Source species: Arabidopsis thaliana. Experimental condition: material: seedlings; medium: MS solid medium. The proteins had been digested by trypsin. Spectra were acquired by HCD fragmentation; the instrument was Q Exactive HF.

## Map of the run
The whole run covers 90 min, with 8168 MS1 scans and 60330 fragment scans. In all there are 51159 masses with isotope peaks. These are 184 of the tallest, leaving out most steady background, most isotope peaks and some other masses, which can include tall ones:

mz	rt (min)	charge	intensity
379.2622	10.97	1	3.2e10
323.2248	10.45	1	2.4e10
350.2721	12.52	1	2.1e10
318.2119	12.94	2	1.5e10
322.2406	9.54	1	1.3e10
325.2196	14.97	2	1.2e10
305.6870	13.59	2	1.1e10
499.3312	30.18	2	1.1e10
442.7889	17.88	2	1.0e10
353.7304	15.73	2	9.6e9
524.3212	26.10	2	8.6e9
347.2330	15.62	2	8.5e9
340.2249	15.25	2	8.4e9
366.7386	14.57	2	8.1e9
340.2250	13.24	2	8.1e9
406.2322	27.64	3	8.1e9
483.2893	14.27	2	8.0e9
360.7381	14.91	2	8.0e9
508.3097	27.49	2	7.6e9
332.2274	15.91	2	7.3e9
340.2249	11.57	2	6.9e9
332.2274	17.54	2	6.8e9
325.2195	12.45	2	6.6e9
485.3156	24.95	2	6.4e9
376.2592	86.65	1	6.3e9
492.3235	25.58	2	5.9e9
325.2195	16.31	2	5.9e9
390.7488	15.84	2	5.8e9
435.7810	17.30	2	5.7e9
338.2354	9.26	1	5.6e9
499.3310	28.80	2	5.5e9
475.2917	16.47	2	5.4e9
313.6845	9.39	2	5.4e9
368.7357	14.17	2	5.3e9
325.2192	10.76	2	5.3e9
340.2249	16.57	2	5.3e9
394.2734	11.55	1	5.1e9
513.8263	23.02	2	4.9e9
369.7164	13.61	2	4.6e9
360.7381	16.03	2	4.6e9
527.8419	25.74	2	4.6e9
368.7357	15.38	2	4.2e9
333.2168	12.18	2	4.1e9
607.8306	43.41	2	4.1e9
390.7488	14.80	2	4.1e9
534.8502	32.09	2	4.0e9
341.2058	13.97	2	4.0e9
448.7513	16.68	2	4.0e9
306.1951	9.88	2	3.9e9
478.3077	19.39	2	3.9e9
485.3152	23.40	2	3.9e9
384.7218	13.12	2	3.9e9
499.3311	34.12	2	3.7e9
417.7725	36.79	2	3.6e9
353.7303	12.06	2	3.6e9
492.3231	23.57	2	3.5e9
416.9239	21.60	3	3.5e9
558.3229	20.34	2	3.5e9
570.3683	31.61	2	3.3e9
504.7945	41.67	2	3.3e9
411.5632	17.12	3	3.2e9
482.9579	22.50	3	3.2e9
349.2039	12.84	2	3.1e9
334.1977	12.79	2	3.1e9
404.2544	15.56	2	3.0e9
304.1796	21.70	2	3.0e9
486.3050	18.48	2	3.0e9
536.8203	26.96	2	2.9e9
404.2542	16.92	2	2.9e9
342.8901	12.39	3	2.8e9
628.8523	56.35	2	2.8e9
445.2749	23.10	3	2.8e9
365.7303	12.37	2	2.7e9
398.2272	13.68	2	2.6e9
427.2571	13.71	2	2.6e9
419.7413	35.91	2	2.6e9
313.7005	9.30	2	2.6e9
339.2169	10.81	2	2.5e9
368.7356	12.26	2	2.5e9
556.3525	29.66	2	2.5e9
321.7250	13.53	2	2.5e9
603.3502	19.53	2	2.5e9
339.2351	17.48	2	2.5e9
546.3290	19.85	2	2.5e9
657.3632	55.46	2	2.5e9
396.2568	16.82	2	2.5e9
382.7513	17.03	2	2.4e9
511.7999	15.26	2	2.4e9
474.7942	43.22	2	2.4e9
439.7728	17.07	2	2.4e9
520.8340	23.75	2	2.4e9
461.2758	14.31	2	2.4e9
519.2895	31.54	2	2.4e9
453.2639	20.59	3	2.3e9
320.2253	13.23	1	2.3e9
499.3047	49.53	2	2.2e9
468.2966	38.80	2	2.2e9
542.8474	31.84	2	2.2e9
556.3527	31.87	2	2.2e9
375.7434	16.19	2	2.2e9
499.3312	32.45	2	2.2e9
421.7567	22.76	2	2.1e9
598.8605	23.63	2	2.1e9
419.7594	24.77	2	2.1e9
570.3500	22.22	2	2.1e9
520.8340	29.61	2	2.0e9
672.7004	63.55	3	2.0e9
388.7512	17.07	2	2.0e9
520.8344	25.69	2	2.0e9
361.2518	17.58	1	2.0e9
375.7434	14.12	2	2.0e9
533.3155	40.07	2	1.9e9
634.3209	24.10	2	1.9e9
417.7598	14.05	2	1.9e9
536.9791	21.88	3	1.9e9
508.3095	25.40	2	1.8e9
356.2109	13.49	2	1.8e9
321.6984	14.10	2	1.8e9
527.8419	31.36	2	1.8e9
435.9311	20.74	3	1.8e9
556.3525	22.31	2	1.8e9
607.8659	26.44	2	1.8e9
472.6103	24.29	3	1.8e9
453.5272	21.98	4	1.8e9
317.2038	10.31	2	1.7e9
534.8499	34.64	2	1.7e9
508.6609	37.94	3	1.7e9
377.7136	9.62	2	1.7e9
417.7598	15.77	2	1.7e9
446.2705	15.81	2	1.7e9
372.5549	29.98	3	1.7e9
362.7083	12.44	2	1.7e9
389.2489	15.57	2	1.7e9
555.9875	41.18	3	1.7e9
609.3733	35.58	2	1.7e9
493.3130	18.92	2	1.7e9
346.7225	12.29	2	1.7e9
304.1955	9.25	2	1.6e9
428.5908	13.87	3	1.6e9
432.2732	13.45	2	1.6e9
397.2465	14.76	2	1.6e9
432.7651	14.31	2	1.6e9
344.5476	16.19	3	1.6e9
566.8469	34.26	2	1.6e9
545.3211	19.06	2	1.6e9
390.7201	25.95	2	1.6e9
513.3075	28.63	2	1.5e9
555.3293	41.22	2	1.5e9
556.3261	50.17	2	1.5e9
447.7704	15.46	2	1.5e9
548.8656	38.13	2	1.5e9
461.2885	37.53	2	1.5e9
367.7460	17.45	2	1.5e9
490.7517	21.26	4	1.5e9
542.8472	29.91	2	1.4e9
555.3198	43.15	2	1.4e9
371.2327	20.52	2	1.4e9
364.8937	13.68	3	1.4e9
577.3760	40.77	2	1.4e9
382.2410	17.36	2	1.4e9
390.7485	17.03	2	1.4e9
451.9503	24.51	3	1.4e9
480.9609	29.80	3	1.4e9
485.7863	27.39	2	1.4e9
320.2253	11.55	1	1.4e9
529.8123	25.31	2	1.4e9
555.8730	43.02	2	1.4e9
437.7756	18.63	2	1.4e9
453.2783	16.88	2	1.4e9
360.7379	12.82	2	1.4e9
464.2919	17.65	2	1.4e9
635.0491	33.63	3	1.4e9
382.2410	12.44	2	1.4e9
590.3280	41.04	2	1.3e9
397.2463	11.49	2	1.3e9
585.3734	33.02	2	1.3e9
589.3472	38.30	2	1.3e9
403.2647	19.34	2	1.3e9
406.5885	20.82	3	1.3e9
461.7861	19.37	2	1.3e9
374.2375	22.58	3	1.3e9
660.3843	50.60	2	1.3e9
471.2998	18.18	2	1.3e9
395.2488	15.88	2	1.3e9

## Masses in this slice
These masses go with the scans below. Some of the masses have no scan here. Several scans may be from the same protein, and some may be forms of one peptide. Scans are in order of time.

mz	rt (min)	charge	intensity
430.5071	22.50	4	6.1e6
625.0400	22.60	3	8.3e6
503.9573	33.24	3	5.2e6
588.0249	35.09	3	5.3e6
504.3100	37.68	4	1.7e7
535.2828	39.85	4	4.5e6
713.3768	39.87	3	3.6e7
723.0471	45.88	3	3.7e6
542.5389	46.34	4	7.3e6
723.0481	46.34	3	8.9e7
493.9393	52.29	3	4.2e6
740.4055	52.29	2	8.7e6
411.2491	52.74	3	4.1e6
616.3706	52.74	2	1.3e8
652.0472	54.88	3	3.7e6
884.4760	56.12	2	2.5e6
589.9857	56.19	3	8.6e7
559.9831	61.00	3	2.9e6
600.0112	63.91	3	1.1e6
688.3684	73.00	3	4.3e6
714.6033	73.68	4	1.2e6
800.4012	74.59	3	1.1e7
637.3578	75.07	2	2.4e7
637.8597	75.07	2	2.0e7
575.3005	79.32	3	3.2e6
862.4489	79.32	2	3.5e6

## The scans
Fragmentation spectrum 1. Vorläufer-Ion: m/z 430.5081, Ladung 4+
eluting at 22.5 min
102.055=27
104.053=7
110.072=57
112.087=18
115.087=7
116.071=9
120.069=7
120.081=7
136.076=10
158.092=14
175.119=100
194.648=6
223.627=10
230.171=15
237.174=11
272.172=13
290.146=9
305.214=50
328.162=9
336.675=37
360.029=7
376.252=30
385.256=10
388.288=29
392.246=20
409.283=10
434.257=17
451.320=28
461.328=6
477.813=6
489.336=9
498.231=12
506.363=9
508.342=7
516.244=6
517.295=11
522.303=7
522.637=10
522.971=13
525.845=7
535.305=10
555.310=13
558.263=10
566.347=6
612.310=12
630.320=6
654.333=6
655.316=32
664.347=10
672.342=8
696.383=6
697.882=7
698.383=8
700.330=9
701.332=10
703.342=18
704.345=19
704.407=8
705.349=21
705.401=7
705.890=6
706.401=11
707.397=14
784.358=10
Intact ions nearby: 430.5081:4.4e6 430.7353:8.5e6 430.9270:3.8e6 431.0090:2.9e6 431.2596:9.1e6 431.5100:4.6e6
Leading candidate: (+304.21)-ETETHK(+304.21)LPR
Confidence in the match: more likely than not
Could also be: (+304.21)-ETETHK(+304.21)IPR (less likely)
The I/L forms fit the peaks equally well.
Source protein: UDP-glycosyltransferase 74E2 (UGT74E2, Q9SYK9)
Ion assignments (top candidate):
175.119 → y1 +R
272.172 → y2 +P
385.256 → y3 +L
409.283 → y4 2+ +K(+304.21)
477.813 → y5 2+ +H
434.257 → b1 +(+304.21)-E
535.305 → b2 +T
664.347 → b3 +E
158.092 → y1-NH3
517.295 → b2-H2O
102.055 → Imm-E
110.072 → Imm-H
112.087 → Imm-R-NH3
305.214 → whole tag

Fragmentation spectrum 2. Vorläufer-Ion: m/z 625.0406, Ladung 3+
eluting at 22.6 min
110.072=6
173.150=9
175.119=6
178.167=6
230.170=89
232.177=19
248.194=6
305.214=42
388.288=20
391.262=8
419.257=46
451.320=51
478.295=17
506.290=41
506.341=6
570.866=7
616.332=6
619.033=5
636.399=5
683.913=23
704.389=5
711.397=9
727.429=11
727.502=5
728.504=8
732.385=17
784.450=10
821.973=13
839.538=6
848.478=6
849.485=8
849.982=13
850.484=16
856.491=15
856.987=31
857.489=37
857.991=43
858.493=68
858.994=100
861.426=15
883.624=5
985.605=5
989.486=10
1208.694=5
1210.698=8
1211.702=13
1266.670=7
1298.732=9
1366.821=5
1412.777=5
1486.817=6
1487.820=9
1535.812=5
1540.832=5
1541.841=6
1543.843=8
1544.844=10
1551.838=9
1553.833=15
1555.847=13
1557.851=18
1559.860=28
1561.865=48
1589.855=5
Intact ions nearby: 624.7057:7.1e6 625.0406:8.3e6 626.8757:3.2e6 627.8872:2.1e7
Leading candidate: (+304.21)-NSPEEQK(+304.21)K(+304.21) selected as M+1
Confidence in the match: almost certain
Source protein: Phosphoinositide phosphatase SAC7 (SAC7, Q9C5G5)
Ion assignments:
451.320 → y1 +K(+304.21)
883.624 → y2 +K(+304.21)
506.341 → y3 2+ +Q
570.866 → y4 2+ +E
1366.821 → y6 +PE
683.913 → y6 2+
727.429 → y7 2+ +S
419.257 → b1 +(+304.21)-N
506.290 → b2 +S
732.385 → b4 +PE
861.426 → b5 +E
989.486 → b6 +Q
711.397 → b7 2+ +K(+304.21)
391.262 → a1
478.295 → a2
704.389 → a4
619.033 → precursor-NH3 3+
305.214 → whole tag

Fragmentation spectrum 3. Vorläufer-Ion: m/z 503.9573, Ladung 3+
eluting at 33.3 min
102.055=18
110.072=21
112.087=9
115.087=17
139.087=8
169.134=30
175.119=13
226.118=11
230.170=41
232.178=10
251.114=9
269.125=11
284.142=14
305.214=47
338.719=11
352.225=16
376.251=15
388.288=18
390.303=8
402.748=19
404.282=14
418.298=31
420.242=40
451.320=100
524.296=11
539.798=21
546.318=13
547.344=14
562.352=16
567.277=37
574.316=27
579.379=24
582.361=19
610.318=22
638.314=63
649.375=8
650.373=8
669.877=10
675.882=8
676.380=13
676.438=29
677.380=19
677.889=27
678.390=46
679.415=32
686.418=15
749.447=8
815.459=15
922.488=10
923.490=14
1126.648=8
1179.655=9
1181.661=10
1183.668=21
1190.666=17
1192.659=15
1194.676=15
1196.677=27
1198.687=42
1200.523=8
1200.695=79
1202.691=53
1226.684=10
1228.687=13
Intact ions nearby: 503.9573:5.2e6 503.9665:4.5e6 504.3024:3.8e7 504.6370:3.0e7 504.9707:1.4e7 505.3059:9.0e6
Leading candidate: (+304.21)-DM(+15.99)APVPQK(+304.21)
Confidence in the match: almost certain
Source protein: Phosphoinositide phosphatase SAC7 (SAC7, Q9C5G5)
Ion assignments:
451.320 → y1 +K(+304.21)
579.379 → y2 +Q
676.438 → y3 +P
338.719 → y3 2+
420.242 → b1 +(+304.21)-D
567.277 → b2 +M(+15.99)
638.314 → b3 +A
562.352 → y2-NH3
574.316 → b3-CH4SO
610.318 → a3
305.214 → whole tag

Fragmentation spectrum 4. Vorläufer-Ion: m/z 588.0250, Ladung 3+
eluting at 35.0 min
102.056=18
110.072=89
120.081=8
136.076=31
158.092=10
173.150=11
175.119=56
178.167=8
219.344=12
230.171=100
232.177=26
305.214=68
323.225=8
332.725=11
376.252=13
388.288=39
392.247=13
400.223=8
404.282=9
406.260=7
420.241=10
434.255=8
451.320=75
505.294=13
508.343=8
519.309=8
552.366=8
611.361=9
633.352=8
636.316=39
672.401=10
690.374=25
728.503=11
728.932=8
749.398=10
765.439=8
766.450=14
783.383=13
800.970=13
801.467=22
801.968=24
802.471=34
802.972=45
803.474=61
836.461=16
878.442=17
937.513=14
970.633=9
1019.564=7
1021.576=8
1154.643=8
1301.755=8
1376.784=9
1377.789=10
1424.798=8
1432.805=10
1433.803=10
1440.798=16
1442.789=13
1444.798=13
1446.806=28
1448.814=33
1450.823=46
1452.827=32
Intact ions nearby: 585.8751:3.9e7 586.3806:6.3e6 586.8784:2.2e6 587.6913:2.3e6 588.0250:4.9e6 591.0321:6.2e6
Leading candidate: (+304.21)-SEDLEK(+304.21)K(+304.21) selected as M+1
Confidence in the match: more likely than not
Source protein: Formyltetrahydrofolate deformylase 1, mitochondrial (PURU1, Q93YQ3) (or a close relative), if the peptide is right
Ion assignments:
451.320 → y1 +K(+304.21)
392.247 → b1 +(+304.21)-S
636.316 → b3 +ED
749.398 → b4 +L
878.442 → b5 +E
102.056 → Imm-E
305.214 → whole tag

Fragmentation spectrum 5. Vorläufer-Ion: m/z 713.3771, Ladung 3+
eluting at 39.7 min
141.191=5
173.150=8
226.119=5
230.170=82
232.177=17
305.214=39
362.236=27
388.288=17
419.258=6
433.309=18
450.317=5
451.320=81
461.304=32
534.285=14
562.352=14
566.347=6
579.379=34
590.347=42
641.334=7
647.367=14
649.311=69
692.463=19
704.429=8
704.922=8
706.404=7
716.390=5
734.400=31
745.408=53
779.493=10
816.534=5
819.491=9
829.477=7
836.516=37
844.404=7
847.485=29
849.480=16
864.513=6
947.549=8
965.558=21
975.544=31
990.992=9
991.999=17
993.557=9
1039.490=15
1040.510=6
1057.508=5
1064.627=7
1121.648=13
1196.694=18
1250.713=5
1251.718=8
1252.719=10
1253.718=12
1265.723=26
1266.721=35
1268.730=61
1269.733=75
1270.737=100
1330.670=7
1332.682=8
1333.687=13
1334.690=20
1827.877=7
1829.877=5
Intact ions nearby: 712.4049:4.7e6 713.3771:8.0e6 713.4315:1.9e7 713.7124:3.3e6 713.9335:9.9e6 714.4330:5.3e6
Leading candidate: (+304.21)-NDDPQTASRPWDK(+304.21)
Confidence in the match: almost certain
Source protein: 3-oxoacyl-[acyl-carrier-protein] synthase I, chloroplastic (KAS1, P52410)
Ion assignments:
451.320 → y1 +K(+304.21)
566.347 → y2 +D
849.480 → y4 +PW
745.408 → y10 2+
419.258 → b1 +(+304.21)-N
534.285 → b2 +D
649.311 → b3 +D
844.404 → b12 2+
433.309 → y1-H2O
305.214 → whole tag
Likely also present: (+304.21)-GVEGSLQK(+304.21), 2+, precursor 713.43. Ions: b2 461.304, y2 579.379, b3 590.347, b4 647.367, y3 692.463, b5 734.400, y4 779.493, y5 836.516, b6 847.485, y6 965.558, b7 975.544, y7 1064.627

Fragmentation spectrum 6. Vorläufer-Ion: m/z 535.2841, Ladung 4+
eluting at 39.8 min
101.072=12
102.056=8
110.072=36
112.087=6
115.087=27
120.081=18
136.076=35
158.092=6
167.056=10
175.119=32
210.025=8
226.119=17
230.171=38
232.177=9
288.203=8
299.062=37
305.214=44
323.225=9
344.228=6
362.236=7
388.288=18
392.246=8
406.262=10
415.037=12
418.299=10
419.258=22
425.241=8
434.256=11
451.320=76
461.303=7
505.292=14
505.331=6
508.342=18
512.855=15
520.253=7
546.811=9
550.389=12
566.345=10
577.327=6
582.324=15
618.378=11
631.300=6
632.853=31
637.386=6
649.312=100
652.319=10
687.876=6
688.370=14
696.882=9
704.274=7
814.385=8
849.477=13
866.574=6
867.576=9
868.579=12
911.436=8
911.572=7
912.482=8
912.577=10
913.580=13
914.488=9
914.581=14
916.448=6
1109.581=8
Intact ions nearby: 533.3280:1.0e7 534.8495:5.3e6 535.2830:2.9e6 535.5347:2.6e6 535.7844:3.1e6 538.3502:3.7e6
The same neutral mass as scan 5, at another charge and at about the same time. The peaks in common include that scan's b1, b3, y1, y2 and y4.
Leading candidate: (+304.21)-NDDPQTASRPWDK(+304.21)
Confidence in the match: almost certain
Source protein: 3-oxoacyl-[acyl-carrier-protein] synthase I, chloroplastic (KAS1, P52410)
Ion assignments:
451.320 → y1 +K(+304.21)
566.345 → y2 +D
849.477 → y4 +PW
425.241 → y4 2+
546.811 → y6 2+ +SR
582.324 → y7 2+ +A
632.853 → y8 2+ +T
696.882 → y9 2+ +Q
419.258 → b1 +(+304.21)-N
649.312 → b3 +DD
687.876 → y9-H2O 2+
688.370 → y9-NH3 2+
631.300 → b3-H2O
101.072 → Imm-Q
112.087 → Imm-R-NH3
305.214 → whole tag

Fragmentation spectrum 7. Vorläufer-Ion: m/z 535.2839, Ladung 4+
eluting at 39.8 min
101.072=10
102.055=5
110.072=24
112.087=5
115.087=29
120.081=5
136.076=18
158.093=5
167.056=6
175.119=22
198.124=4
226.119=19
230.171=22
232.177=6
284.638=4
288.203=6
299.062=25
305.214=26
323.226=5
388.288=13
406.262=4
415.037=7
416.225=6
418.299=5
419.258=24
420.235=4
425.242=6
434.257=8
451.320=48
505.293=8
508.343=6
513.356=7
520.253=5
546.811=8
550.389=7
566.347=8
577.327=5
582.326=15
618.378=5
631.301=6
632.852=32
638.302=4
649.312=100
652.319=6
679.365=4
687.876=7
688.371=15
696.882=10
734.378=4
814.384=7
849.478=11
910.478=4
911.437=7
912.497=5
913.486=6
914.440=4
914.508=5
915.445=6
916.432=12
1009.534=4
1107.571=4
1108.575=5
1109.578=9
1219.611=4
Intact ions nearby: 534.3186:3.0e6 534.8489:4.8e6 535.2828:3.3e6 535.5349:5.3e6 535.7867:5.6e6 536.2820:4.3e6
The same precursor as scan 6 and at about the same time. Recurring here: that scan's y1, y2, y4, y4 2+, y6 2+, y7 2+, y8 2+ and y9 2+.
Leading candidate: (+304.21)-NDDPQTASRPWDK(+304.21)
Confidence in the match: almost certain
Source protein: 3-oxoacyl-[acyl-carrier-protein] synthase I, chloroplastic (KAS1, P52410)
Ion assignments:
451.320 → y1 +K(+304.21)
566.347 → y2 +D
849.478 → y4 +PW
425.242 → y4 2+
546.811 → y6 2+ +SR
582.326 → y7 2+ +A
632.852 → y8 2+ +T
696.882 → y9 2+ +Q
419.258 → b1 +(+304.21)-N
649.312 → b3 +DD
687.876 → y9-H2O 2+
688.371 → y9-NH3 2+
631.301 → b3-H2O
416.225 → internal TASR
101.072 → Imm-Q
112.087 → Imm-R-NH3
305.214 → whole tag

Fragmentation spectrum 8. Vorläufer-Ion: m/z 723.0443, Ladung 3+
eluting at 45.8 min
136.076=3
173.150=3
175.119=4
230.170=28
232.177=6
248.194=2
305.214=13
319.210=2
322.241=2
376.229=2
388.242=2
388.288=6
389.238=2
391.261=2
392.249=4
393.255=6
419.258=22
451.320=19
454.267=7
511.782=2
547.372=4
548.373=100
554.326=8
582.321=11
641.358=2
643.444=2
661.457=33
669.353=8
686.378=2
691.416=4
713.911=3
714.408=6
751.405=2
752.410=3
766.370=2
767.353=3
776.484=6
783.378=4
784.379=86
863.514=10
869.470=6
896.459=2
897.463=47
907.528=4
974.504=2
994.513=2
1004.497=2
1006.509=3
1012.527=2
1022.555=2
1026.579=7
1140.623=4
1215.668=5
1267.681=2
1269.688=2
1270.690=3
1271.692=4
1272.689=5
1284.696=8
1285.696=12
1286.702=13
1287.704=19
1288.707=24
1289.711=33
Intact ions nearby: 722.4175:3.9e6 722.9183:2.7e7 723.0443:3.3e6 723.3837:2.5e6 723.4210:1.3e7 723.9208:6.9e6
Leading candidate: (+304.21)-GFSSEGYIDGK(+304.21)NER
Confidence in the match: about even
Source protein: 3-oxoacyl-[acyl-carrier-protein] synthase I, chloroplastic (KAS1, P52410), if the peptide is right
Ion assignments:
175.119 → y1 +R
907.528 → y5
454.267 → y5 2+
1022.555 → y6 +D
511.782 → y6 2+
136.076 → Imm-Y
305.214 → whole tag
Likely also present: (+304.21)-NYSDLPK(+304.21), 2+, precursor 722.92. Ions: y1 451.320, y2 548.373, b2 582.321, y3 661.457, b3 669.353, y4 776.484, b4 784.379, y5 863.514, b5 897.463, b6 994.513, y6 1026.579

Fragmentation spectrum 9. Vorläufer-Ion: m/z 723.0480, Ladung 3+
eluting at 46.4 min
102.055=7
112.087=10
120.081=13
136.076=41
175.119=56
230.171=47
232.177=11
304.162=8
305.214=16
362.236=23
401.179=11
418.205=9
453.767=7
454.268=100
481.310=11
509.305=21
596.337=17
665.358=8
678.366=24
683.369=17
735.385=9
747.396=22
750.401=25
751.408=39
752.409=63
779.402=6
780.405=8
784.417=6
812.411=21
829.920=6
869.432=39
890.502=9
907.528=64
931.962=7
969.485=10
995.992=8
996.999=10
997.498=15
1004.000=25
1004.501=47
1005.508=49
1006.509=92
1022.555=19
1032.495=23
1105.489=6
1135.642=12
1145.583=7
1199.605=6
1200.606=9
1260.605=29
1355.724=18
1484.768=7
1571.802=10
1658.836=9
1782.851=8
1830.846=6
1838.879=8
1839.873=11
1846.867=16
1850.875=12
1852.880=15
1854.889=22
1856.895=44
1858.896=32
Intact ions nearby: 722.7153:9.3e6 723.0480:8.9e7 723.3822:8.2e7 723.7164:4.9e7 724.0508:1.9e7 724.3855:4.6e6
Leading candidate: (+304.21)-GFSSEGYIDGK(+304.21)NER
Confidence in the match: almost certain
Source protein: 3-oxoacyl-[acyl-carrier-protein] synthase I, chloroplastic (KAS1, P52410)
Ion assignments:
175.119 → y1 +R
304.162 → y2 +E
418.205 → y3 +N
907.528 → y5 +GK(+304.21)
454.268 → y5 2+
1022.555 → y6 +D
1135.642 → y7 +I
1355.724 → y9 +GY
678.366 → y9 2+
1484.768 → y10 +E
1571.802 → y11 +S
1658.836 → y12 +S
829.920 → y12 2+
362.236 → b1 +(+304.21)-G
509.305 → b2 +F
596.337 → b3 +S
683.369 → b4 +S
812.411 → b5 +E
869.432 → b6 +G
1032.495 → b7 +Y
1145.583 → b8 +I
1260.605 → b9 +D
401.179 → y3-NH3
890.502 → y5-NH3
665.358 → b4-H2O
481.310 → a2
784.417 → a5
1004.501 → a7
102.055 → Imm-E
112.087 → Imm-R-NH3
120.081 → Imm-F
136.076 → Imm-Y
305.214 → whole tag
1005.508 → a7 isotope

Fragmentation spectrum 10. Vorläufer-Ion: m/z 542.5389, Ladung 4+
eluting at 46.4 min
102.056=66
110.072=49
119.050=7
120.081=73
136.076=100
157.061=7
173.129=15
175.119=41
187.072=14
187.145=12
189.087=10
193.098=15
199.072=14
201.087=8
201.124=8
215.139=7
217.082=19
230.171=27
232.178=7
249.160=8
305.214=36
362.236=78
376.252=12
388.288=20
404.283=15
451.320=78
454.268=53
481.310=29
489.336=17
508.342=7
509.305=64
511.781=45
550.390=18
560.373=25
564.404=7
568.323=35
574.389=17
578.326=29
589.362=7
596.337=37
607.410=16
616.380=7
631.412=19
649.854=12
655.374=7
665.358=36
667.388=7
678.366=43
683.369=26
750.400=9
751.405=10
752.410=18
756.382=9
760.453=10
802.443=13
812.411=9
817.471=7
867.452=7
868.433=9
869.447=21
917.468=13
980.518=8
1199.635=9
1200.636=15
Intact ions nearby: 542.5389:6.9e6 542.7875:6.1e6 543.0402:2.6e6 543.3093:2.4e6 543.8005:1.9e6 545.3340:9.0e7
The same neutral mass as scan 9, at another charge and at about the same time. Shared peaks include that scan's b1, b2, b3, b4, b5, y1, y5 2+ and y9 2+.
Leading candidate: (+304.21)-GFSSEGYIDGK(+304.21)NER
Confidence in the match: almost certain
Source protein: 3-oxoacyl-[acyl-carrier-protein] synthase I, chloroplastic (KAS1, P52410)
Ion assignments:
175.119 → y1 +R
454.268 → y5 2+
511.781 → y6 2+ +D
568.323 → y7 2+ +I
649.854 → y8 2+ +Y
678.366 → y9 2+ +G
362.236 → b1 +(+304.21)-G
509.305 → b2 +F
596.337 → b3 +S
683.369 → b4 +S
812.411 → b5 +E
578.326 → b3-H2O
665.358 → b4-H2O
481.310 → a2
655.374 → a4
187.072 → internal EG
189.087 → internal SE-CO
199.072 → internal SE-H2O
217.082 → internal SE
102.056 → Imm-E
120.081 → Imm-F
136.076 → Imm-Y
305.214 → whole tag

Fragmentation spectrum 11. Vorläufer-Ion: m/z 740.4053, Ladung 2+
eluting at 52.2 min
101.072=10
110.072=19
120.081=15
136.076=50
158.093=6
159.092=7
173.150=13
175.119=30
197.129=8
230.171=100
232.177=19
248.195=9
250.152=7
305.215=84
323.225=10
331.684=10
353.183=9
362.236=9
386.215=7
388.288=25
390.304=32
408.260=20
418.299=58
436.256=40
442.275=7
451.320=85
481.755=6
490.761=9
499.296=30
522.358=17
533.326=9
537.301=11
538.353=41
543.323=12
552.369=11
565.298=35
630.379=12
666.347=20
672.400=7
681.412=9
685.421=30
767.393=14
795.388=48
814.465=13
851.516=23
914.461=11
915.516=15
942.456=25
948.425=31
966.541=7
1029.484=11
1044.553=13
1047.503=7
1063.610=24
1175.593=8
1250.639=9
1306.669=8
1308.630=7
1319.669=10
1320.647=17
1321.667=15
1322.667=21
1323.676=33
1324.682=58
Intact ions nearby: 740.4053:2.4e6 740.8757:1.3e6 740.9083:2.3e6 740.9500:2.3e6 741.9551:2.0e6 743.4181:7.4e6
Leading candidate: (+304.21)-METEFSK(+304.21)
Confidence in the match: almost certain
Source protein: Phosphoinositide phosphatase SAC7 (SAC7, Q9C5G5)
Ion assignments:
451.320 → y1 +K(+304.21)
538.353 → y2 +S
685.421 → y3 +F
814.465 → y4 +E
915.516 → y5 +T
1044.553 → y6 +E
436.256 → b1 +(+304.21)-M
565.298 → b2 +E
666.347 → b3 +T
795.388 → b4 +E
942.456 → b5 +F
1029.484 → b6 +S
408.260 → a1
537.301 → a2
767.393 → a4
914.461 → a5
120.081 → Imm-F
305.215 → whole tag

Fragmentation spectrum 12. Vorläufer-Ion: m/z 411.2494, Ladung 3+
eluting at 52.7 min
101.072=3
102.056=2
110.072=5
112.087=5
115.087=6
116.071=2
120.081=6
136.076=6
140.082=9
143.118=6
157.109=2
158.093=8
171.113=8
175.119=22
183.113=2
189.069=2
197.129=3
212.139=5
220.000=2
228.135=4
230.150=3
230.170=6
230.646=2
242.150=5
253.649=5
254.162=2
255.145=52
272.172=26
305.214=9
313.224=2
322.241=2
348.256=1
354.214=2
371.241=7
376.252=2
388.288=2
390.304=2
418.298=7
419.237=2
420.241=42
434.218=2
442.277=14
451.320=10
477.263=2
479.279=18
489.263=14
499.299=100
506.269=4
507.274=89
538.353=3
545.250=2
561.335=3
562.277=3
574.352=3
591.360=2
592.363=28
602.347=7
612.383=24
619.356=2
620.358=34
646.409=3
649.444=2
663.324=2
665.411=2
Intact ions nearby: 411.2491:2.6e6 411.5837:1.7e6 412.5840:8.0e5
Leading candidate: (+304.21)-DSIIGAVPR
Confidence in the match: almost certain
Source protein: Thioredoxin M4, chloroplastic (At3g15360, Q9SEU6)
Ion assignments:
175.119 → y1 +R
272.172 → y2 +P
371.241 → y3 +V
442.277 → y4 +A
499.299 → y5 +G
612.383 → y6 +I
420.241 → b1 +(+304.21)-D
507.274 → b2 +S
620.358 → b3 +I
157.109 → y1-H2O
158.093 → y1-NH3
254.162 → y2-H2O
255.145 → y2-NH3
354.214 → y3-NH3
489.263 → b2-H2O
602.347 → b3-H2O
479.279 → a2
592.363 → a3
143.118 → internal IG-CO
171.113 → internal IG
197.129 → internal VP
228.135 → internal GAV
242.150 → internal IGA
112.087 → Imm-R-NH3
305.214 → whole tag

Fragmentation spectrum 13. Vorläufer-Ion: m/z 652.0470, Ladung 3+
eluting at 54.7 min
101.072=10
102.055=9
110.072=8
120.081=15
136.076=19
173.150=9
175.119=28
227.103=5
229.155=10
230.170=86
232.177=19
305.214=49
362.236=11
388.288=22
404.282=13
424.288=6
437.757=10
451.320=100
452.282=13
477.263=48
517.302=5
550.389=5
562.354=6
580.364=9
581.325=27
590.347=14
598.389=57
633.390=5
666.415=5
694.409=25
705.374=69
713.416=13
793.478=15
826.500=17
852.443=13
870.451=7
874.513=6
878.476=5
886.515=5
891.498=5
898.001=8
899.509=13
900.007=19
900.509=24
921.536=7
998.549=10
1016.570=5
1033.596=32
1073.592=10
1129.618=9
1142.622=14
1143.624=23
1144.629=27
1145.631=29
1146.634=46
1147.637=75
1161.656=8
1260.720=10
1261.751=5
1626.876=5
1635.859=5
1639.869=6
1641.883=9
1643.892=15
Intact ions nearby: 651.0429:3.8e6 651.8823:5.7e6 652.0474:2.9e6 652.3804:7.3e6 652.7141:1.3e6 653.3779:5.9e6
Leading candidate: (+304.21)-FEIVQPEEAK(+304.21)R
Confidence in the match: almost certain
Source protein: Phosphoinositide phosphatase SAC7 (SAC7, Q9C5G5)
Ion assignments:
175.119 → y1 +R
1033.596 → y6
517.302 → y6 2+
1161.656 → y7 +Q
1260.720 → y8 +V
452.282 → b1 +(+304.21)-F
581.325 → b2 +E
694.409 → b3 +I
793.478 → b4 +V
921.536 → b5 +Q
1147.637 → b7 +PE
1016.570 → y6-NH3
1144.629 → y7-NH3
1129.618 → b7-H2O
424.288 → a1
666.415 → a3
633.390 → internal EAK(+304.21)
101.072 → Imm-Q
102.055 → Imm-E
120.081 → Imm-F
305.214 → whole tag
1145.631 → y7-NH3 isotope

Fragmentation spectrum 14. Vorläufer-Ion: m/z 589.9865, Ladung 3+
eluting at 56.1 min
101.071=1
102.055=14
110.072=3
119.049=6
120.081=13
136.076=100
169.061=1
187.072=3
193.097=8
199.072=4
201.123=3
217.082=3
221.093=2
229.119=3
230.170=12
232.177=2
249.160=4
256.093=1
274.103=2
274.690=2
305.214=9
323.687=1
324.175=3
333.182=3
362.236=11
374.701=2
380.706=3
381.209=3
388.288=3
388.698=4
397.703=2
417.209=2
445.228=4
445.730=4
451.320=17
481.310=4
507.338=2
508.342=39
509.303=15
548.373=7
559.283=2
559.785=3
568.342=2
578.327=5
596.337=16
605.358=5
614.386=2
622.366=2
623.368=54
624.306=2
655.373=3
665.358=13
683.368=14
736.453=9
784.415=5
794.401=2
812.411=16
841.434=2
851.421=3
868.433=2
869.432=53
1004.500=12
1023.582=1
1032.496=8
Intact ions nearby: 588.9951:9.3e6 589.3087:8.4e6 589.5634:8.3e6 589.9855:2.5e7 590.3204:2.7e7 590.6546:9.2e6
Compared with scan 9, this peptide measures about 399.18 Da lighter. The peaks in common include scan 9's b1, b2, b3, b4, b5, b6 and b7. Moved by the same mass: scan 9's y5 to 508.342 (y2 here), y6 to 623.368 (y3 here), y7 to 736.453 (y4 here).
Leading candidate: (+304.21)-GFSSEGYIDGK(+304.21)
Confidence in the match: almost certain
Source protein: 3-oxoacyl-[acyl-carrier-protein] synthase I, chloroplastic (KAS1, P52410)
Ion assignments:
451.320 → y1 +K(+304.21)
508.342 → y2 +G
623.368 → y3 +D
736.453 → y4 +I
362.236 → b1 +(+304.21)-G
509.303 → b2 +F
596.337 → b3 +S
683.368 → b4 +S
812.411 → b5 +E
869.432 → b6 +G
1032.496 → b7 +Y
605.358 → y3-H2O
578.327 → b3-H2O
665.358 → b4-H2O
794.401 → b5-H2O
851.421 → b6-H2O
481.310 → a2
568.342 → a3
655.373 → a4
784.415 → a5
841.434 → a6
1004.500 → a7
169.061 → internal EG-H2O
187.072 → internal EG
193.097 → internal GY-CO
199.072 → internal SE-H2O
201.123 → internal ID-CO
217.082 → internal SE
221.093 → internal GY
229.119 → internal ID
256.093 → internal SEG-H2O
274.103 → internal SEG
102.055 → Imm-E
120.081 → Imm-F
136.076 → Imm-Y
305.214 → whole tag

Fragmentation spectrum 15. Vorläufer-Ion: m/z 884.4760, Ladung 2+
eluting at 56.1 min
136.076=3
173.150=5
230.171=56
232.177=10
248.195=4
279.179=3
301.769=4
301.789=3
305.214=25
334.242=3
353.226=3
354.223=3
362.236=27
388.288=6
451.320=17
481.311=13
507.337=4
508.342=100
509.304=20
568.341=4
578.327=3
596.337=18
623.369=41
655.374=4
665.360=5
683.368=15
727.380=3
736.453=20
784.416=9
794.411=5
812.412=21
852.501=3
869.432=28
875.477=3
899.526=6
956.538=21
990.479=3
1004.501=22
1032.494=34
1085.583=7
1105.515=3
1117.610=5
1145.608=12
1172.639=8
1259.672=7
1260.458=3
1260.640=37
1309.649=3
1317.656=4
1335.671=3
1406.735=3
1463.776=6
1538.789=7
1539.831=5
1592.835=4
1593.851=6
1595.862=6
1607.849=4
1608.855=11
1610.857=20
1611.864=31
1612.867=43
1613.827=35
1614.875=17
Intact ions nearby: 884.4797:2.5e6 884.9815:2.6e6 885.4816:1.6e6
The same neutral mass as scan 14, in a different charge state and at about the same time. The peaks in common include that scan's b4, b5, b6, b7, y1, y2, y3 and y4.
Leading candidate: (+304.21)-GFSSEGYIDGK(+304.21)
Confidence in the match: almost certain
Source protein: 3-oxoacyl-[acyl-carrier-protein] synthase I, chloroplastic (KAS1, P52410)
Ion assignments:
451.320 → y1 +K(+304.21)
508.342 → y2 +G
623.369 → y3 +D
736.453 → y4 +I
956.538 → y6 +GY
1085.583 → y7 +E
362.236 → b1 +(+304.21)-G
509.304 → b2 +F
596.337 → b3 +S
683.368 → b4 +S
812.412 → b5 +E
869.432 → b6 +G
1032.494 → b7 +Y
578.327 → b3-H2O
665.360 → b4-H2O
334.242 → a1
481.311 → a2
568.341 → a3
655.374 → a4
784.416 → a5
1004.501 → a7
875.477 → precursor-H2O 2+
136.076 → Imm-Y
305.214 → whole tag

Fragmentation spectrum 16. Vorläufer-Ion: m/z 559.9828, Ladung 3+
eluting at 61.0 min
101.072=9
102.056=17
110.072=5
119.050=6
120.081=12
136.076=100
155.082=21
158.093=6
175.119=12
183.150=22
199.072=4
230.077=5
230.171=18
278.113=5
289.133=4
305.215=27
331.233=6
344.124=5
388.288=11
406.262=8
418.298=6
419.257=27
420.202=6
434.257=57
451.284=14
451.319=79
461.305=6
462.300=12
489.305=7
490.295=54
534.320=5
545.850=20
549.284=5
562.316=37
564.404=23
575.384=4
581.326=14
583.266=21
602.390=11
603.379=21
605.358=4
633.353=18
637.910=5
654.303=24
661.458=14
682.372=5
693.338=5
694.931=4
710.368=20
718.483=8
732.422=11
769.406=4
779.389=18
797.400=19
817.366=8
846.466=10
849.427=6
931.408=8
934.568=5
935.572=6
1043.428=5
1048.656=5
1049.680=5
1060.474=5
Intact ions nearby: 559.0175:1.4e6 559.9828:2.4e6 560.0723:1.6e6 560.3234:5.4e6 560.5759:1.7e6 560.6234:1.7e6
Leading candidate: (+304.21)-EFESYGPIK(+304.21)
Confidence in the match: almost certain
Source protein: U1 small nuclear ribonucleoprotein 70 kDa (RNU1, Q42404)
Ion assignments:
451.319 → y1 +K(+304.21)
564.404 → y2 +I
661.458 → y3 +P
331.233 → y3 2+
718.483 → y4 +G
434.257 → b1 +(+304.21)-E
581.326 → b2 +F
710.368 → b3 +E
797.400 → b4 +S
779.389 → b4-H2O
406.262 → a1
682.372 → a3
769.406 → a4
102.056 → Imm-E
120.081 → Imm-F
136.076 → Imm-Y
305.215 → whole tag

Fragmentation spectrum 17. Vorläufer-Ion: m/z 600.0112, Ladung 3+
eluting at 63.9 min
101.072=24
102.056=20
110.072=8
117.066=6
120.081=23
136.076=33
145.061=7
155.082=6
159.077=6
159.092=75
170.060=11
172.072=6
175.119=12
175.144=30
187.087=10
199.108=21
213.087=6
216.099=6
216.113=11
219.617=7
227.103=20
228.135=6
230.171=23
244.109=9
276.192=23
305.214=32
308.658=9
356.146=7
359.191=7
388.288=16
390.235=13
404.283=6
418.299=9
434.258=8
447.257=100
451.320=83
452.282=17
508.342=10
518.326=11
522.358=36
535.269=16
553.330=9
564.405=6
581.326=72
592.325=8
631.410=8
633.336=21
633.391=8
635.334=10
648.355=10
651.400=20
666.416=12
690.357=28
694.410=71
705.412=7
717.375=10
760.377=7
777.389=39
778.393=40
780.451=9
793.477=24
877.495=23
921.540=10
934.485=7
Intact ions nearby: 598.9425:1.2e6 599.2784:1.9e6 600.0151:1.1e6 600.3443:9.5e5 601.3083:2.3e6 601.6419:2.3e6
Against scan 13, the neutral mass is about 156.11 Da lighter. Shared peaks include that scan's b1, b2, b3, b4 and b5. Shifted by that mass: scan 13's y6 to 877.495 (y5 here).
Leading candidate: (+304.21)-FEIVQPEEAK(+304.21)
Confidence in the match: almost certain
Source protein: Phosphoinositide phosphatase SAC7 (SAC7, Q9C5G5)
Ion assignments:
451.320 → y1 +K(+304.21)
522.358 → y2 +A
651.400 → y3 +E
877.495 → y5 +PE
452.282 → b1 +(+304.21)-F
581.326 → b2 +E
694.410 → b3 +I
793.477 → b4 +V
921.540 → b5 +Q
633.391 → y3-H2O
553.330 → a2
666.416 → a3
356.146 → internal PEE
101.072 → Imm-Q
102.056 → Imm-E
120.081 → Imm-F
305.214 → whole tag

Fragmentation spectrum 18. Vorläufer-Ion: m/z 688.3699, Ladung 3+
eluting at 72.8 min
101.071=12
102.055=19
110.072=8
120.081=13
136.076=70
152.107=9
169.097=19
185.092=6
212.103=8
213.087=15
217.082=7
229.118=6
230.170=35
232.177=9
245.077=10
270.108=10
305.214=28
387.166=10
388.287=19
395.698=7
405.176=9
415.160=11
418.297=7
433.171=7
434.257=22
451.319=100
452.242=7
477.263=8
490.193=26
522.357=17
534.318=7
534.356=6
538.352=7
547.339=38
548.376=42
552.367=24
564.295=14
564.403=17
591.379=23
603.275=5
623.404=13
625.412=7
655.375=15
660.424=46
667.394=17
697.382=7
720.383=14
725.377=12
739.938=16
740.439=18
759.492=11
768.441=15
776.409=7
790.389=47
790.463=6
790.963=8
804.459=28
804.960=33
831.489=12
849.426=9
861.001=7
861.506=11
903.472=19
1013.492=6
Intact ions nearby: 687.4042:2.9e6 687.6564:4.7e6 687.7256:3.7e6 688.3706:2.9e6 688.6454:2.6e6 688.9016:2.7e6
Leading candidate: no peptide assigned

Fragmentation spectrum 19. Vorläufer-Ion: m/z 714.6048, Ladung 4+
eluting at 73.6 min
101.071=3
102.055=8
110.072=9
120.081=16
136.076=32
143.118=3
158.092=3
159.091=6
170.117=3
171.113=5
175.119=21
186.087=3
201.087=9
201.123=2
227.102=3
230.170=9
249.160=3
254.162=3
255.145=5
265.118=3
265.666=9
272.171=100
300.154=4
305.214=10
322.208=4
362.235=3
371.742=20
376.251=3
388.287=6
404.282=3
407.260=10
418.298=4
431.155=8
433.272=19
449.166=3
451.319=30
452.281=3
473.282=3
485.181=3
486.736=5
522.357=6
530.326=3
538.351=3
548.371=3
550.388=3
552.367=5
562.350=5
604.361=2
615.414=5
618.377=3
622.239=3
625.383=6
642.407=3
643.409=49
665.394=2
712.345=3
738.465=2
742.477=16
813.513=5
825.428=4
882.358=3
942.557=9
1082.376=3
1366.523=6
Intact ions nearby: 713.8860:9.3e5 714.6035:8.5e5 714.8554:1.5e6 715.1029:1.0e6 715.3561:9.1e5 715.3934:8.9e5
Leading candidate: (+304.21)-GAPIVAEYLGGAVNC(+57.02)DAHHMTDPR
Confidence in the match: highly likely
Source protein: 3-oxoacyl-[acyl-carrier-protein] synthase I, chloroplastic (KAS1, P52410)
Ion assignments:
175.119 → y1 +R
272.171 → y2 +P
362.235 → b1 +(+304.21)-G
433.272 → b2 +A
530.326 → b3 +P
643.409 → b4 +I
742.477 → b5 +V
813.513 → b6 +A
942.557 → b7 +E
158.092 → y1-NH3
254.162 → y2-H2O
255.145 → y2-NH3
615.414 → a4
143.118 → internal VA-CO
171.113 → internal VA
186.087 → internal GGA
201.087 → internal AE
300.154 → internal VAE
485.181 → internal HMTD
102.055 → Imm-E
110.072 → Imm-H
136.076 → Imm-Y
305.214 → whole tag

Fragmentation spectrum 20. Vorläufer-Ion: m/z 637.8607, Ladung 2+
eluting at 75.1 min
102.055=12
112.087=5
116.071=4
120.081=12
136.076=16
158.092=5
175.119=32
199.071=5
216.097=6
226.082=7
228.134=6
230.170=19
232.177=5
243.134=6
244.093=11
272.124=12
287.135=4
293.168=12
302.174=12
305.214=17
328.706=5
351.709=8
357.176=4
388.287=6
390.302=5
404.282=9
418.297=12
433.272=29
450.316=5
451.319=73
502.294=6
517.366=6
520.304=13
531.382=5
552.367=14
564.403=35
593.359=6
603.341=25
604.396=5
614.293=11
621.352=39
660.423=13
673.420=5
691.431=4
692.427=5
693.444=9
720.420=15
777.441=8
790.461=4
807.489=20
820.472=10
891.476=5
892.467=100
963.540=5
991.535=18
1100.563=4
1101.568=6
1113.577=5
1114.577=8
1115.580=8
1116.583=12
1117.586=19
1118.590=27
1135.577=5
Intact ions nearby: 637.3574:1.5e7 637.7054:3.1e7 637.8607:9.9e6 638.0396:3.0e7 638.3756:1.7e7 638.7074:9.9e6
Leading candidate: (+304.21)-LLEFYER selected as M+1
Confidence in the match: about even
Source protein: NADH dehydrogenase [ubiquinone] iron-sulfur protein 2 (NAD7, P93306), if the peptide is right
Ion assignments:
175.119 → y1 +R
614.293 → y4 +FYE
418.297 → b1 +(+304.21)-L
531.382 → b2 +L
660.423 → b3 +E
807.489 → b4 +F
158.092 → y1-NH3
287.135 → y2-NH3
390.302 → a1
102.055 → Imm-E
112.087 → Imm-R-NH3
120.081 → Imm-F
136.076 → Imm-Y
305.214 → whole tag

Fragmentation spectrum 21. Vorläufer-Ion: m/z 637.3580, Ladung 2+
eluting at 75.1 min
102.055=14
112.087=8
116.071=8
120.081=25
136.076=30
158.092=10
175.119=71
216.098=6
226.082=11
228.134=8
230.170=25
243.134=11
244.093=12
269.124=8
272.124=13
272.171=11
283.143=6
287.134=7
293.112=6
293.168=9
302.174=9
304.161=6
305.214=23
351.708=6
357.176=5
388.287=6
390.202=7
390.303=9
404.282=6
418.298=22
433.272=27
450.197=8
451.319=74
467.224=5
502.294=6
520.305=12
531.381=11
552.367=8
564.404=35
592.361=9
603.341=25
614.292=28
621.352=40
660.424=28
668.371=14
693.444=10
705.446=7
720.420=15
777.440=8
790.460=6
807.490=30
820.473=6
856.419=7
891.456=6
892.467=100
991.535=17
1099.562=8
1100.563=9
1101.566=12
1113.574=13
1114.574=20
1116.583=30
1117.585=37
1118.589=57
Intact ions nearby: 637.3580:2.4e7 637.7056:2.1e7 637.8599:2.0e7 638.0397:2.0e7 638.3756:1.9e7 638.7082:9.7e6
Leading candidate: (+304.21)-LLEFYER
Confidence in the match: almost certain
Source protein: NADH dehydrogenase [ubiquinone] iron-sulfur protein 2 (NAD7, P93306)
Ion assignments:
175.119 → y1 +R
304.161 → y2 +E
467.224 → y3 +Y
614.292 → y4 +F
856.419 → y6 +LE
418.298 → b1 +(+304.21)-L
531.381 → b2 +L
660.424 → b3 +E
807.490 → b4 +F
158.092 → y1-NH3
287.134 → y2-NH3
450.197 → y3-NH3
390.303 → a1
390.202 → internal LEF
102.055 → Imm-E
112.087 → Imm-R-NH3
120.081 → Imm-F
136.076 → Imm-Y
305.214 → whole tag
Likely also present: (+304.21)-QSTVGDVINELK(+304.21), 3+, precursor 637.71. Ions: y1 451.319, b2 520.305, y2 564.404, b3 621.352, y3 693.444, b4 720.420, b5 777.440, b6 892.467, b7 991.535

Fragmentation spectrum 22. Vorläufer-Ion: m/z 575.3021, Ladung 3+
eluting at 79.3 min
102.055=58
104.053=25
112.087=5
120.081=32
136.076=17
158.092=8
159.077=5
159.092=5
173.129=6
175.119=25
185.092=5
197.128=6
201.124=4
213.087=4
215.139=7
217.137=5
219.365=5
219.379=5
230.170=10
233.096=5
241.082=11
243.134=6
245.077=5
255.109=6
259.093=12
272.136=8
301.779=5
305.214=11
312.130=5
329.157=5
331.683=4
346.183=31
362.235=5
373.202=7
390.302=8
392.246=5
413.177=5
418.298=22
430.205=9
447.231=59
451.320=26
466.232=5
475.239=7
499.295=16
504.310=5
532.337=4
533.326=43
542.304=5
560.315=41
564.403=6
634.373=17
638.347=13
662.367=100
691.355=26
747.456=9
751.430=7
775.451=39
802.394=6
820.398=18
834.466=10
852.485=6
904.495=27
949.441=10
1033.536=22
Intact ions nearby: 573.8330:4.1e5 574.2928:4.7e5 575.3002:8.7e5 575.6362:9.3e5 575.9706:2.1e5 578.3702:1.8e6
Leading candidate: (+304.21)-IDELEEMLTGNR
Confidence in the match: almost certain
Source protein: NADH dehydrogenase [ubiquinone] iron-sulfur protein 2 (NAD7, P93306)
Ion assignments:
175.119 → y1 +R
346.183 → y3 +GN
447.231 → y4 +T
560.315 → y5 +L
691.355 → y6 +M
820.398 → y7 +E
949.441 → y8 +E
418.298 → b1 +(+304.21)-I
533.326 → b2 +D
662.367 → b3 +E
775.451 → b4 +L
904.495 → b5 +E
1033.536 → b6 +E
158.092 → y1-NH3
272.136 → y2-NH3
329.157 → y3-NH3
430.205 → y4-NH3
542.304 → y5-H2O
802.394 → y7-H2O
390.302 → a1
634.373 → a3
747.456 → a4
159.077 → internal TG
197.128 → internal LT-H2O
215.139 → internal LT
241.082 → internal EE-H2O
243.134 → internal EL
245.077 → internal DE
259.093 → internal EE
102.055 → Imm-E
104.053 → Imm-M
112.087 → Imm-R-NH3
305.214 → whole tag

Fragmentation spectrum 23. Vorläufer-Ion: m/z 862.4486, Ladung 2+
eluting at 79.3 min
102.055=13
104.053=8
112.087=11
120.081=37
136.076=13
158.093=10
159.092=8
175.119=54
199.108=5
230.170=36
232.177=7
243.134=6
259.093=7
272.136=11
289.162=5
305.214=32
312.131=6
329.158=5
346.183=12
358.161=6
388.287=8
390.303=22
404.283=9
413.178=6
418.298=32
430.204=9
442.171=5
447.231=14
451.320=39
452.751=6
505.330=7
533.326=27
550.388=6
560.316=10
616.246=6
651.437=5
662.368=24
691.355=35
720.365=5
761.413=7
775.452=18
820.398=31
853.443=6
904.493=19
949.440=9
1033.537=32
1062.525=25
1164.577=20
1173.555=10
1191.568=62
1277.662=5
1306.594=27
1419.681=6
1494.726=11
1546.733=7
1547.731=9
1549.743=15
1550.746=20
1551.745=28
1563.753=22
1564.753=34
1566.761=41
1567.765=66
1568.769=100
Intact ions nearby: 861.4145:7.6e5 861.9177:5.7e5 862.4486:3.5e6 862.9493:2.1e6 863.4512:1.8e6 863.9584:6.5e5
Same neutral mass as scan 22, at another charge and at about the same time. Recurring here: scan 22's b6, y1, y3, y4, y5, y6, y7 and y8.
Leading candidate: (+304.21)-IDELEEMLTGNR
Confidence in the match: almost certain
Source protein: NADH dehydrogenase [ubiquinone] iron-sulfur protein 2 (NAD7, P93306)
Ion assignments:
175.119 → y1 +R
289.162 → y2 +N
346.183 → y3 +G
447.231 → y4 +T
560.316 → y5 +L
691.355 → y6 +M
820.398 → y7 +E
949.440 → y8 +E
1062.525 → y9 +L
1191.568 → y10 +E
1306.594 → y11 +D
418.298 → b1 +(+304.21)-I
533.326 → b2 +D
662.368 → b3 +E
775.452 → b4 +L
904.493 → b5 +E
1033.537 → b6 +E
1164.577 → b7 +M
1277.662 → b8 +L
158.093 → y1-NH3
272.136 → y2-NH3
329.158 → y3-NH3
430.204 → y4-NH3
1173.555 → y10-H2O
390.303 → a1
505.330 → a2
853.443 → precursor-H2O 2+
243.134 → internal EL
259.093 → internal EE
358.161 → internal DEL
102.055 → Imm-E
104.053 → Imm-M
112.087 → Imm-R-NH3
305.214 → whole tag

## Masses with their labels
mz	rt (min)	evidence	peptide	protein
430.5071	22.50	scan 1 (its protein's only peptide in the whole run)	(+304.21)-ETETHK(+304.21)LPR (I or L uncertain)	UGT74E2 (rests on one peptide)
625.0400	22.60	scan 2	(+304.21)-NSPEEQK(+304.21)K(+304.21) selected as M+1	SAC7
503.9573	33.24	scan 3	(+304.21)-DM(+15.99)APVPQK(+304.21)	SAC7
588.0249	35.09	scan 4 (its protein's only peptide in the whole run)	(+304.21)-SEDLEK(+304.21)K(+304.21) selected as M+1 (uncertain)	PURU1 (or a close relative), if the peptide is right (rests on one peptide)
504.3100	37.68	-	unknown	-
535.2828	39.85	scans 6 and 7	(+304.21)-NDDPQTASRPWDK(+304.21)	KAS1
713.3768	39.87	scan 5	(+304.21)-NDDPQTASRPWDK(+304.21)	KAS1
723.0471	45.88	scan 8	(+304.21)-GFSSEGYIDGK(+304.21)NER (uncertain)	KAS1, if the peptide is right
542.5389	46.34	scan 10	(+304.21)-GFSSEGYIDGK(+304.21)NER	KAS1
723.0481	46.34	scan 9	(+304.21)-GFSSEGYIDGK(+304.21)NER	KAS1
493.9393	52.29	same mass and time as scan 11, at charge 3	(+304.21)-METEFSK(+304.21)	SAC7
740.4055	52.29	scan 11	(+304.21)-METEFSK(+304.21)	SAC7
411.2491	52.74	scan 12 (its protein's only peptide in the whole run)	(+304.21)-DSIIGAVPR	At3g15360 (rests on one peptide)
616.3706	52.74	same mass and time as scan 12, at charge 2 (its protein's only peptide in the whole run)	(+304.21)-DSIIGAVPR	At3g15360 (rests on one peptide)
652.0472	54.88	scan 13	(+304.21)-FEIVQPEEAK(+304.21)R	SAC7
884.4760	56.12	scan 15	(+304.21)-GFSSEGYIDGK(+304.21)	KAS1
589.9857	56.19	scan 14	(+304.21)-GFSSEGYIDGK(+304.21)	KAS1
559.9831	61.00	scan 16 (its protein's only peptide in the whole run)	(+304.21)-EFESYGPIK(+304.21)	RNU1 (rests on one peptide)
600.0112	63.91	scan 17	(+304.21)-FEIVQPEEAK(+304.21)	SAC7
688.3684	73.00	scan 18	unknown	-
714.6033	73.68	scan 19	(+304.21)-GAPIVAEYLGGAVNC(+57.02)DAHHMTDPR	KAS1
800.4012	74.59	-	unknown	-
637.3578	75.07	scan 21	(+304.21)-LLEFYER	NAD7
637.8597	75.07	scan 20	(+304.21)-LLEFYER selected as M+1 (uncertain)	NAD7, if the peptide is right
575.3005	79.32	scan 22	(+304.21)-IDELEEMLTGNR	NAD7
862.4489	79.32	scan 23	(+304.21)-IDELEEMLTGNR	NAD7

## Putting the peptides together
- Scans 2, 3, 11, 13 and 17: 5 peptides of Phosphoinositide phosphatase SAC7 (SAC7, Q9C5G5). These scans cover residues 114-128, 283-293 and 516-523 of its 597 residues.
- Scans 5, 6, 7, 9, 10, 14, 15 and 19: 4 peptides of 3-oxoacyl-[acyl-carrier-protein] synthase I, chloroplastic (KAS1, P52410). These scans cover residues 113-126, 273-285 and 311-334 of its 473 residues. Scan 8 may belong here too.
- Scans 21, 22 and 23: 2 peptides of NADH dehydrogenase [ubiquinone] iron-sulfur protein 2 (NAD7, P93306). These scans cover residues 141-147 and 186-197 of its 394 residues. Scan 20 may belong here too.